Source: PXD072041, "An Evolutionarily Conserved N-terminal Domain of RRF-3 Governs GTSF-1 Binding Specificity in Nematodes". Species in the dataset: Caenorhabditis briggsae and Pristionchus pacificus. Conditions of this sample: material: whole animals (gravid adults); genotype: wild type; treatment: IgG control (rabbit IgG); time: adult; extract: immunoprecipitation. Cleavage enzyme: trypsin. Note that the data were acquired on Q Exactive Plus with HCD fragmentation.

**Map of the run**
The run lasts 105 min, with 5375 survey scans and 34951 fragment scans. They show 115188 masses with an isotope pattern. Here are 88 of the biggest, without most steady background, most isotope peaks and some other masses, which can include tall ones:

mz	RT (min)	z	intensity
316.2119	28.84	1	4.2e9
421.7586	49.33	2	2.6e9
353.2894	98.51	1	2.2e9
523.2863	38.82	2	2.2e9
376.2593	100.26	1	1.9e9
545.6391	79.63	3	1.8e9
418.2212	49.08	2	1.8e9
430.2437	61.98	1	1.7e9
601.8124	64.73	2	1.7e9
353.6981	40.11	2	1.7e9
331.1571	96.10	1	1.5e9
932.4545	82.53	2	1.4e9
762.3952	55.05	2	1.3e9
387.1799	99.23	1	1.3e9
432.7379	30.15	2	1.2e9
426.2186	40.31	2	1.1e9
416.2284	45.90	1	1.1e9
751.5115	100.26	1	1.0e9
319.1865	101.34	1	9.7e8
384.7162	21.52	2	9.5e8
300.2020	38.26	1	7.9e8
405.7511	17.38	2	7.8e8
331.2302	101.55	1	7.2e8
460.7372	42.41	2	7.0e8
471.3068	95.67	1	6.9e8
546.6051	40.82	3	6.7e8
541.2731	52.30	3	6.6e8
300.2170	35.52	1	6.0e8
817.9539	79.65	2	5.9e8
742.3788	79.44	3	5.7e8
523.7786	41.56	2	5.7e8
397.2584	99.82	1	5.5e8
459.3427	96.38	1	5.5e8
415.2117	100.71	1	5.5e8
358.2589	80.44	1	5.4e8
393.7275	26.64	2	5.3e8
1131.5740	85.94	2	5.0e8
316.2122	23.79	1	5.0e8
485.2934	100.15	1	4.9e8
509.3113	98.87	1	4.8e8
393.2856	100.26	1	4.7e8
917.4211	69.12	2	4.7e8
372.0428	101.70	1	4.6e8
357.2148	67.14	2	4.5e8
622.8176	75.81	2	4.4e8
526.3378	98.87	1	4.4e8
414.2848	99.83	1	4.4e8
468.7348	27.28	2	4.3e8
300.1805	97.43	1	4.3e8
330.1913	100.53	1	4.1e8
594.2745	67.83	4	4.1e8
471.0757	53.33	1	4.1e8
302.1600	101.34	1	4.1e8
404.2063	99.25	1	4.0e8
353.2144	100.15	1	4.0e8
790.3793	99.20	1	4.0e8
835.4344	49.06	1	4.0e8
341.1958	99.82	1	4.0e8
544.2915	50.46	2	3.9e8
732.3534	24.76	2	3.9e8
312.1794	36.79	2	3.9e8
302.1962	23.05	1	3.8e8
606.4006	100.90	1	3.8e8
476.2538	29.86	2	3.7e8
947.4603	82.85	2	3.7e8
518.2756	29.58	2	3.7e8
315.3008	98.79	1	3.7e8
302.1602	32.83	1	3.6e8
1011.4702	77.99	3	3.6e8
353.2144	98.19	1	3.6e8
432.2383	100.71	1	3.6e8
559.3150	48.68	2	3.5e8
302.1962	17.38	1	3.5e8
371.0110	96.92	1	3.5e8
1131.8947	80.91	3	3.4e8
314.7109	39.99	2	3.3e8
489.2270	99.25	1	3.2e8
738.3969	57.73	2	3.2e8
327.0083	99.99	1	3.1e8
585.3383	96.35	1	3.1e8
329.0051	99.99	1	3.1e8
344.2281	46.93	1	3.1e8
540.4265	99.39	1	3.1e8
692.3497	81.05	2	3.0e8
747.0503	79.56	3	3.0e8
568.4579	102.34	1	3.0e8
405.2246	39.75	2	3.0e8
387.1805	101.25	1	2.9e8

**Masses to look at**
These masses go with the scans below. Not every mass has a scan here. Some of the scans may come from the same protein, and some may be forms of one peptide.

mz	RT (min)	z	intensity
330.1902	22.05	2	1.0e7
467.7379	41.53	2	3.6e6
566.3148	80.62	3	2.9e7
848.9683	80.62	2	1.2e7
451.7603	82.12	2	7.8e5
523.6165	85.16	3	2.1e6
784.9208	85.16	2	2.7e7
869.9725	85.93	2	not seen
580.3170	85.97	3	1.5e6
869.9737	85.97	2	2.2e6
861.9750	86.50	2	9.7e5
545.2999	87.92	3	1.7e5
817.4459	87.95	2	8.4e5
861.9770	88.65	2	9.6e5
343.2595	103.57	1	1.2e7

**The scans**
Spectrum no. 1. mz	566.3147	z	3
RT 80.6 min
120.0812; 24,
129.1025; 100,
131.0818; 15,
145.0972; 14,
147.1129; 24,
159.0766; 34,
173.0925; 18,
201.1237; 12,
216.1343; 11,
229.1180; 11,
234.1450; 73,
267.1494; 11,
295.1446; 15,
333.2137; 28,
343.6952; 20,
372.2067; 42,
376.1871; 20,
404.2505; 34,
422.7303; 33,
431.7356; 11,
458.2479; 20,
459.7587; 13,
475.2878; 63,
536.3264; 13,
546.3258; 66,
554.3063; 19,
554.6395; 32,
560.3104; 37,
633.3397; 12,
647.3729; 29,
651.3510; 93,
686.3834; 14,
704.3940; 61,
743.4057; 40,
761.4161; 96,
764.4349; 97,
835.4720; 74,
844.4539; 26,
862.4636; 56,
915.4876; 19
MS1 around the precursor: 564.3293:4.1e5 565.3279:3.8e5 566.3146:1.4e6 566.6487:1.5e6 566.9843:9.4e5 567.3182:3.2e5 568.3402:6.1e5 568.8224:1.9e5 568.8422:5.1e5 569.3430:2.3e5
Ranking:
  KFFLDLATGGTAAAVSK (99%)
What each peak is: immonium F = 120.08, y1-18 = 129.10, internal TG-28 = 131.08, internal AT-28 = 145.10, y1 = 147.11, internal TG = 159.08, internal AT = 173.09, internal LD-28 = 201.12, y2-18 = 216.13, internal LD = 229.12, y2 = 234.15, internal FF-28 = 267.15, internal FF = 295.14, y3 = 333.21, y8-18^2 = 343.70, y9-18^2 = 372.21, internal FLD = 376.19, y4 = 404.25, y10-18^2 = 422.73, y10^2 = 431.74, y11-18^2 = 458.25, b8-18^2 = 459.76, y5 = 475.29, b4 = 536.33, y6 = 546.33, precursor-18^3 = 560.31, b5-18 = 633.34, y7 = 647.37, b5 = 651.35, y8-18 = 686.38, y8 = 704.39, y9-18 = 743.41, y9 = 761.42, b6 = 764.43, b7 = 835.47, y10-18 = 844.45, y10 = 862.46, y11-18 = 915.49

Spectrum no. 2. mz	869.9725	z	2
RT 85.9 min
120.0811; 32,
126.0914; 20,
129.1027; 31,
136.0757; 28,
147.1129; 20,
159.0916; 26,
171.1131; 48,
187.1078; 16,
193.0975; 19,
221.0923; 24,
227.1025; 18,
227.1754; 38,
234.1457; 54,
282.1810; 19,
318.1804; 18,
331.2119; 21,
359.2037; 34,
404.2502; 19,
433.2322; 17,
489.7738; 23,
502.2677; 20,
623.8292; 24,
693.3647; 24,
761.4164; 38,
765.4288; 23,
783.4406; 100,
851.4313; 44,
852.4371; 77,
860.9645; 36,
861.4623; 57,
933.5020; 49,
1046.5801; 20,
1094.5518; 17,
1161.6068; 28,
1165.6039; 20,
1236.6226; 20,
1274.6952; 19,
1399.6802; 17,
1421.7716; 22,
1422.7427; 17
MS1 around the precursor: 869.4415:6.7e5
Compared with scan 1, the neutral mass is about 42.01 Da heavier. Recurring here: that scan's y1, y2, y4 and y9. Shifted by that mass: that scan's b5 to 693.36.
Ranking:
  (+42.01)-KFFLDLATGGTAAAVSK (85%)
What each peak is: immonium F = 120.08, y1-18 = 129.10, y1 = 147.11, b1 = 171.11, internal VS = 187.11, y2 = 234.15, b2 = 318.18, y4 = 404.25, b8^2 = 489.77, b12-18^2 = 623.83, b5 = 693.36, y9 = 761.42, precursor-18^2 = 860.96, precursor-17^2 = 861.46, y11 = 933.50, y12 = 1046.58, y13 = 1161.61, y14 = 1274.70, y15 = 1421.77

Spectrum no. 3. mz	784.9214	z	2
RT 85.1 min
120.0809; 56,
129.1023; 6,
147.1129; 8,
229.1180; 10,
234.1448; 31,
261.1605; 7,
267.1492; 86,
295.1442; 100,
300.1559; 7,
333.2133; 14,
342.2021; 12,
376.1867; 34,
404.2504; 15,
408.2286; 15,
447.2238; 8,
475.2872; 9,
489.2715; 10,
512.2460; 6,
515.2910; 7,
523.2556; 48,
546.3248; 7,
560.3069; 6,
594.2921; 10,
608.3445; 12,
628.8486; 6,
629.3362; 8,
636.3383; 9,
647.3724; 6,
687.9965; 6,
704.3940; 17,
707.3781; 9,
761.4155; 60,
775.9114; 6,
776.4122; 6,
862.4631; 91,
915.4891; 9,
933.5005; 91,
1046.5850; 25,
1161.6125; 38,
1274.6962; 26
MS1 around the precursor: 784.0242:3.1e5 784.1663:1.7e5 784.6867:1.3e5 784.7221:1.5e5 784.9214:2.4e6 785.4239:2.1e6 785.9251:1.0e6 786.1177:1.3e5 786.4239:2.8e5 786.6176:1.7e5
Against scan 1, the neutral mass is about 128.09 Da lighter. The peaks in common include scan 1's y3, y4, y5, y6, y7, y8, y9 and y10. Moved by the same mass: scan 1's b4 to 408.23 (b3 here), b5 to 523.26 (b4 here), b6 to 636.34 (b5 here), b7 to 707.38 (b6 here).
Ranking:
  FFLDLATGGTAAAVSK (99%)
What each peak is: immonium F = 120.08, y1-18 = 129.10, y1 = 147.11, internal LD = 229.12, y2 = 234.14, internal FL = 261.16, a2 = 267.15, b2 = 295.14, internal DLA = 300.16, y3 = 333.21, internal LDL = 342.20, internal FLD = 376.19, y4 = 404.25, b3 = 408.23, y5 = 475.29, internal FLDL = 489.27, b4 = 523.26, y6 = 546.32, a5 = 608.34, y14-18^2 = 628.85, y14-17^2 = 629.34, b5 = 636.34, y7 = 647.37, y8 = 704.39, b6 = 707.38, y9 = 761.42, precursor-18^2 = 775.91, precursor-17^2 = 776.41, y10 = 862.46, y11-18 = 915.49, y11 = 933.50, y12 = 1046.59, y13 = 1161.61, y14 = 1274.70

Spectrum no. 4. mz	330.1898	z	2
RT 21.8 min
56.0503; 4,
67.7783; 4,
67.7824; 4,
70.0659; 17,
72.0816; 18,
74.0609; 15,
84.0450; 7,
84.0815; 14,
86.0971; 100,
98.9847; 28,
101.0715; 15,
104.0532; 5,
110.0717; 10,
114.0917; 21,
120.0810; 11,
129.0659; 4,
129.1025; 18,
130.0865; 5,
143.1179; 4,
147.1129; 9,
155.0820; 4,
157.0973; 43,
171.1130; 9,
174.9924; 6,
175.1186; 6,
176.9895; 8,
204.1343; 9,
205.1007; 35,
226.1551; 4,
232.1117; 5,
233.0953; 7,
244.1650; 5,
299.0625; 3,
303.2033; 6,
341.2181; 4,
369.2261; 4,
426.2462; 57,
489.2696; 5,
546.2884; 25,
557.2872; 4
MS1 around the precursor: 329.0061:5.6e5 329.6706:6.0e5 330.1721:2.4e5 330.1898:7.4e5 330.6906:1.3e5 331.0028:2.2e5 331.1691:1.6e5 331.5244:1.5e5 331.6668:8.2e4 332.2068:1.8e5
Ranking:
  LGADVGK (99%)
What each peak is: immonium V = 72.08, immonium K-17 = 84.08, immonium L/I = 86.10, y1-18 = 129.10, y1-17 = 130.09, a2 = 143.12, y1 = 147.11, b2 = 171.11, y2 = 204.13, y3 = 303.20, y5 = 489.27, y6 = 546.29

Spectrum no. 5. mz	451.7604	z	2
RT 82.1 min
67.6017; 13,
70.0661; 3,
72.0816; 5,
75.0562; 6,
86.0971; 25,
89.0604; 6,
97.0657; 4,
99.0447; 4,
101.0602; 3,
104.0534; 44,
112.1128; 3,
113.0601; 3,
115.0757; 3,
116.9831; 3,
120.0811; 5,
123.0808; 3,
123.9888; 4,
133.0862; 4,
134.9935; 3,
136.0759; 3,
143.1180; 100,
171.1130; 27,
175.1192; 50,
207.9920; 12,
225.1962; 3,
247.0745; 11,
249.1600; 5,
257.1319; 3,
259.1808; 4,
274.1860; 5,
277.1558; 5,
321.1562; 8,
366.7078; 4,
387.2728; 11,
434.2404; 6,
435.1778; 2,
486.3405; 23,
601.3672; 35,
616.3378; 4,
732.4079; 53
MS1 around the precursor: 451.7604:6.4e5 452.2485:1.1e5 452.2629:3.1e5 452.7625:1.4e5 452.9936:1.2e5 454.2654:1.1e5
Ranking:
  GIMDVLVR (99%)
What each peak is: immonium V = 72.08, immonium L/I = 86.10, immonium M = 104.05, a2 = 143.12, b2 = 171.11, y1 = 175.12, internal MD = 247.07, y2 = 274.19, y6^2 = 366.71, y3 = 387.27, y4 = 486.34, y5 = 601.37, y6 = 732.41

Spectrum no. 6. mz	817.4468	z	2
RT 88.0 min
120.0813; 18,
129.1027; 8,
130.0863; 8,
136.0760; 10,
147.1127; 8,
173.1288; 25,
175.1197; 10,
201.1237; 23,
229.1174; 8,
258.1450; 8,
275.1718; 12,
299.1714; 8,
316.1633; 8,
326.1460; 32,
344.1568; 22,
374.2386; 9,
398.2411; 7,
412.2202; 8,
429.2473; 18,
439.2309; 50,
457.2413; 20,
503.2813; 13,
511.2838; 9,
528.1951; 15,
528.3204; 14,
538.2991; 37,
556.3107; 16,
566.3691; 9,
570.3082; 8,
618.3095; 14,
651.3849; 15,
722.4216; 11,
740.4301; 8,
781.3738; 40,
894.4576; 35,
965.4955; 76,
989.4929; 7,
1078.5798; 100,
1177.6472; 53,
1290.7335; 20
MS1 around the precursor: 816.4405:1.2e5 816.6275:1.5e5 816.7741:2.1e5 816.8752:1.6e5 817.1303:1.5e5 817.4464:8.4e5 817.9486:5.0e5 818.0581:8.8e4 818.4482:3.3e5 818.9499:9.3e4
Ranking:
  GTGGALVLAIYDEVQK (99%)
What each peak is: y1-18 = 129.10, y1-17 = 130.09, immonium Y = 136.08, y1 = 147.11, internal EV-28 = 201.12, internal EV = 229.12, y2-17 = 258.15, y2 = 275.17, internal GGAL = 299.17, a5 = 316.16, b5-18 = 326.15, b5 = 344.16, y3 = 374.24, a6 = 429.25, b6-18 = 439.23, b6 = 457.24, y4 = 503.28, b7-18 = 538.30, b7 = 556.31, y5 = 618.31, b8-18 = 651.38, b9-18 = 722.42, b9 = 740.43, y6 = 781.37, y7 = 894.46, y8 = 965.50, y9 = 1078.58, y10 = 1177.65, y11 = 1290.73

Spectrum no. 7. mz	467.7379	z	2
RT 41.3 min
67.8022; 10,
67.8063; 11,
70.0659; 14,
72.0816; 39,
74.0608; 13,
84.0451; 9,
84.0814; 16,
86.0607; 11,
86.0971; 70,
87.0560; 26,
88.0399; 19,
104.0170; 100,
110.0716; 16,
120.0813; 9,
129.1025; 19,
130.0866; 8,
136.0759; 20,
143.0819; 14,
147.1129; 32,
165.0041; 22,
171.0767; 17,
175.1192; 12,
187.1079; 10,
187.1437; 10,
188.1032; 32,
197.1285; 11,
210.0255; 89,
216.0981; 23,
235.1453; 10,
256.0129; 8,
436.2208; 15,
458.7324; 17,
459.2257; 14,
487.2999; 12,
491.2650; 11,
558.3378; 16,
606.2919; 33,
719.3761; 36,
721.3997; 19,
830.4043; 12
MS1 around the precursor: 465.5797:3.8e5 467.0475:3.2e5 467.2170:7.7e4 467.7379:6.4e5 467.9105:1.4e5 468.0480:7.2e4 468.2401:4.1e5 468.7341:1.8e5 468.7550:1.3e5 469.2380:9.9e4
Ranking:
  NTLDC(+57.02)ALK (99%)
What each peak is: immonium T = 74.06, immonium K-17 = 84.08, immonium L/I = 86.10, a1 = 87.06, immonium D = 88.04, y1-18 = 129.10, y1-17 = 130.09, y1 = 147.11, a2 = 188.10, b2 = 216.10, precursor-18^2 = 458.73, precursor-17^2 = 459.23, y4 = 491.27, y5 = 606.29, y6 = 719.38

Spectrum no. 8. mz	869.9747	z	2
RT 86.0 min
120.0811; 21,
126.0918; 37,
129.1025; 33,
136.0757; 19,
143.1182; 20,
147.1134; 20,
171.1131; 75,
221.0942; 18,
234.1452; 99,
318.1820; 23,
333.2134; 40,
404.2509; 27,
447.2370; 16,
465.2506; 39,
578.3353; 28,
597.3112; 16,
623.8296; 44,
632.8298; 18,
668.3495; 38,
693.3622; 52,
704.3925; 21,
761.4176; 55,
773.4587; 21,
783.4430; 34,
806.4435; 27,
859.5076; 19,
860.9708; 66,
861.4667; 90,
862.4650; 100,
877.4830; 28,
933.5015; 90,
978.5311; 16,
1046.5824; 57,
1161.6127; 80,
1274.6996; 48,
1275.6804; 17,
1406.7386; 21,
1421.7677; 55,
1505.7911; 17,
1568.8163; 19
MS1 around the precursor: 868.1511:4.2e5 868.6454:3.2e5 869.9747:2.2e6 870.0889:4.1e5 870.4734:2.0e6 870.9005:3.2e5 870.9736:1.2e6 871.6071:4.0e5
The same precursor as scan 2 and at about the same time. Shared peaks include scan 2's y2, y4, y9, y11, y12, y13, y14 and y15.
Ranking:
  (+42.01)-KFFLDLATGGTAAAVSK (90%)
What each peak is: immonium F = 120.08, y1-18 = 129.10, a1 = 143.12, y1 = 147.11, b1 = 171.11, y2 = 234.15, b2 = 318.18, y3 = 333.21, y4 = 404.25, b3-18 = 447.24, b3 = 465.25, b4 = 578.34, b11^2 = 597.31, b12-18^2 = 623.83, b12^2 = 632.83, b13^2 = 668.35, b5 = 693.36, y8 = 704.39, y9 = 761.42, b6 = 806.44, precursor-18^2 = 860.97, precursor-17^2 = 861.47, y10 = 862.47, b7 = 877.48, y11 = 933.50, b8 = 978.53, y12 = 1046.58, y13 = 1161.61, y14 = 1274.70, b14 = 1406.74, y15 = 1421.77, b15 = 1505.79

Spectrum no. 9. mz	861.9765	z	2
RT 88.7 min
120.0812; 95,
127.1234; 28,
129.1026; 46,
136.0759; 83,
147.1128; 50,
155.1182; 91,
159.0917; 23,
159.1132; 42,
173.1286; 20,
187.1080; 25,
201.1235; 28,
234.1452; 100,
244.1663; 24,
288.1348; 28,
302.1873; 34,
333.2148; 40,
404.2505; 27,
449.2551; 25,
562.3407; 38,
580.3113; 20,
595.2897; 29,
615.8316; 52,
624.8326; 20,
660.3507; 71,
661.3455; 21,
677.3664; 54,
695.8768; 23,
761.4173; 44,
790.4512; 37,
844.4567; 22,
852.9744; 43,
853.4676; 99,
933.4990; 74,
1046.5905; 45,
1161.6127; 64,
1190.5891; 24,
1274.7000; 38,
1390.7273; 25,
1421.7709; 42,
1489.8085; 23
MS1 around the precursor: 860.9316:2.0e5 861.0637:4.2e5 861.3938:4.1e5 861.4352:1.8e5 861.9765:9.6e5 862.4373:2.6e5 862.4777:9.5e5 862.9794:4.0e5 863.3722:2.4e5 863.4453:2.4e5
Compared with scan 1, this peptide measures about 26.02 Da heavier. The peaks in common include scan 1's y1, y2, y3, y4 and y9. Shifted by that mass: that scan's b4 to 562.34, b5 to 677.37, b6 to 790.45.
Ranking:
  (+26.02)-KFFLDLATGGTAAAVSK (85%)
What each peak is: immonium F = 120.08, a1 = 127.12, y1-18 = 129.10, y1 = 147.11, b1 = 155.12, internal VS-28 = 159.11, internal VS = 187.11, y2 = 234.15, b2 = 302.19, y3 = 333.21, y4 = 404.25, b3 = 449.26, b4 = 562.34, b11-18^2 = 580.31, b12-18^2 = 615.83, b12^2 = 624.83, b13^2 = 660.35, b5 = 677.37, b14^2 = 695.88, y9 = 761.42, b6 = 790.45, b7-17 = 844.46, precursor-18^2 = 852.97, precursor-17^2 = 853.47, y11 = 933.50, y12 = 1046.59, y13 = 1161.61, y14 = 1274.70, b14 = 1390.73, y15 = 1421.77, b15 = 1489.81

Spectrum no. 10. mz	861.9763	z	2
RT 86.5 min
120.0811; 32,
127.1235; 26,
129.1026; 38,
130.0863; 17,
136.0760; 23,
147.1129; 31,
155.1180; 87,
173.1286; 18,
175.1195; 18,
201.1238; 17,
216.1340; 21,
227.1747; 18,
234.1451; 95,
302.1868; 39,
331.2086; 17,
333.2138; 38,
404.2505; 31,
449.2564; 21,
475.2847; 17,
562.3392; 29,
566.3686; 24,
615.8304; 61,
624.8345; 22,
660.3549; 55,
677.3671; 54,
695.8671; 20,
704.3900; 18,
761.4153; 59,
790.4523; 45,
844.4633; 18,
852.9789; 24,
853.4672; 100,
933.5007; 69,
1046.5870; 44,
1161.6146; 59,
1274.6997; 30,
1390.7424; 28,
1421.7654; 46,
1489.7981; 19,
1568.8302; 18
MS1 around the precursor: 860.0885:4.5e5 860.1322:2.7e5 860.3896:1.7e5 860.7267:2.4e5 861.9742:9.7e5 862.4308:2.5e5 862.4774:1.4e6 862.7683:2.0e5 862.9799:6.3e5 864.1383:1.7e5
Same precursor as scan 9, but 2 min earlier. The peaks in common include that scan's y3, y4, y9, y11, y12, y13, y14 and y15.
Ranking:
  (+26.02)-KFFLDLATGGTAAAVSK (90%)
What each peak is: immonium F = 120.08, a1 = 127.12, y1-18 = 129.10, y1-17 = 130.09, y1 = 147.11, b1 = 155.12, y2-18 = 216.13, y2 = 234.15, b2 = 302.19, y3 = 333.21, y4 = 404.25, b3 = 449.26, y5 = 475.28, b4 = 562.34, b12-18^2 = 615.83, b12^2 = 624.83, b13^2 = 660.35, b5 = 677.37, b14^2 = 695.87, y8 = 704.39, y9 = 761.42, b6 = 790.45, b7-17 = 844.46, precursor-18^2 = 852.98, precursor-17^2 = 853.47, y11 = 933.50, y12 = 1046.59, y13 = 1161.61, y14 = 1274.70, b14 = 1390.74, y15 = 1421.77, b15 = 1489.80, y16 = 1568.83

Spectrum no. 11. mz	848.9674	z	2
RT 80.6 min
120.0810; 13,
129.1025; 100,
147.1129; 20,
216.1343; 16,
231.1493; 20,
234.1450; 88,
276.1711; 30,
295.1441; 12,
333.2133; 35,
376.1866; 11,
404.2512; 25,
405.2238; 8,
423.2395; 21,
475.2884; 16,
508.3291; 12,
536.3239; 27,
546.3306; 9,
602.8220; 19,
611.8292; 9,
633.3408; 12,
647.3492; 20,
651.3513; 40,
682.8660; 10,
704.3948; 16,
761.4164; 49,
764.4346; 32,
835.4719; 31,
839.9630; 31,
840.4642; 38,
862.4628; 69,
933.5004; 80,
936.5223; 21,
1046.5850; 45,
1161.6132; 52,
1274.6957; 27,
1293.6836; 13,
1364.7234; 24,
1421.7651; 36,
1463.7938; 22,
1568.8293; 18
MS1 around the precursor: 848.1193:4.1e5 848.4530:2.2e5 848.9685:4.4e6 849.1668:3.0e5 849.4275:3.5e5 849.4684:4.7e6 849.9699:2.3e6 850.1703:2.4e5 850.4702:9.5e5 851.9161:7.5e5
Same neutral mass as scan 1, at another charge and at about the same time. Shared peaks include scan 1's y2, y3, y4, y5, y6, y8, y9 and y10.
Ranking:
  KFFLDLATGGTAAAVSK (99%)
What each peak is: immonium F = 120.08, y1-18 = 129.10, y1 = 147.11, y2-18 = 216.13, y2 = 234.15, b2 = 276.17, internal FF = 295.14, y3 = 333.21, internal FLD = 376.19, y4 = 404.25, b3 = 423.24, y5 = 475.29, a4 = 508.33, b4 = 536.32, y6 = 546.33, b12-18^2 = 602.82, b12^2 = 611.83, b5-18 = 633.34, b13^2 = 647.35, b5 = 651.35, b14^2 = 682.87, y8 = 704.39, y9 = 761.42, b6 = 764.43, b7 = 835.47, precursor-18^2 = 839.96, precursor-18^2 iso1 = 840.46, y10 = 862.46, y11 = 933.50, b8 = 936.52, y12 = 1046.59, y13 = 1161.61, y14 = 1274.70, b13 = 1293.68, b14 = 1364.72, y15 = 1421.77, b15 = 1463.79, y16 = 1568.83

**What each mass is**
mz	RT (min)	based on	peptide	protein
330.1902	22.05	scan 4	LGADVGK	a variant or close relative of ADP/ATP translocase (A0A454Y0P1)
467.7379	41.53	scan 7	NTLDC(+57.02)ALK	a variant or close relative of ADP/ATP translocase (A0A454Y0P1)
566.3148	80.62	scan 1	KFFLDLATGGTAAAVSK	ADP/ATP translocase (A0A454Y0P1)
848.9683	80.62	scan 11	KFFLDLATGGTAAAVSK	ADP/ATP translocase (A0A454Y0P1)
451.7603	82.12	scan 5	GIMDVLVR	a variant or close relative of ADP/ATP translocase (A0A454Y0P1)
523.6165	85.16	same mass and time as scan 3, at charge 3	FFLDLATGGTAAAVSK	ADP/ATP translocase (A0A454Y0P1)
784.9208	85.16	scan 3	FFLDLATGGTAAAVSK	ADP/ATP translocase (A0A454Y0P1)
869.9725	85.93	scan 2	(+42.01)-KFFLDLATGGTAAAVSK	ADP/ATP translocase (A0A454Y0P1)
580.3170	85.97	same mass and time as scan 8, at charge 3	(+42.01)-KFFLDLATGGTAAAVSK	ADP/ATP translocase (A0A454Y0P1)
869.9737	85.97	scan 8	(+42.01)-KFFLDLATGGTAAAVSK	ADP/ATP translocase (A0A454Y0P1)
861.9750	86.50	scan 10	(+26.02)-KFFLDLATGGTAAAVSK	ADP/ATP translocase (A0A454Y0P1)
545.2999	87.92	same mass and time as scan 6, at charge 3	GTGGALVLAIYDEVQK	a variant or close relative of ADP/ATP translocase (A0A454Y0P1)
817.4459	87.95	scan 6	GTGGALVLAIYDEVQK	a variant or close relative of ADP/ATP translocase (A0A454Y0P1)
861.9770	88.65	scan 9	(+26.02)-KFFLDLATGGTAAAVSK	ADP/ATP translocase (A0A454Y0P1)
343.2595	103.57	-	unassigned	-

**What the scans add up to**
- Scans 1, 2, 3, 4, 5, 6, 7, 8, 9, 10 and 11: 6 peptides of ADP/ATP translocase (WBGene00278440, A0A454Y0P1, Pristionchus pacificus) or of its close relatives.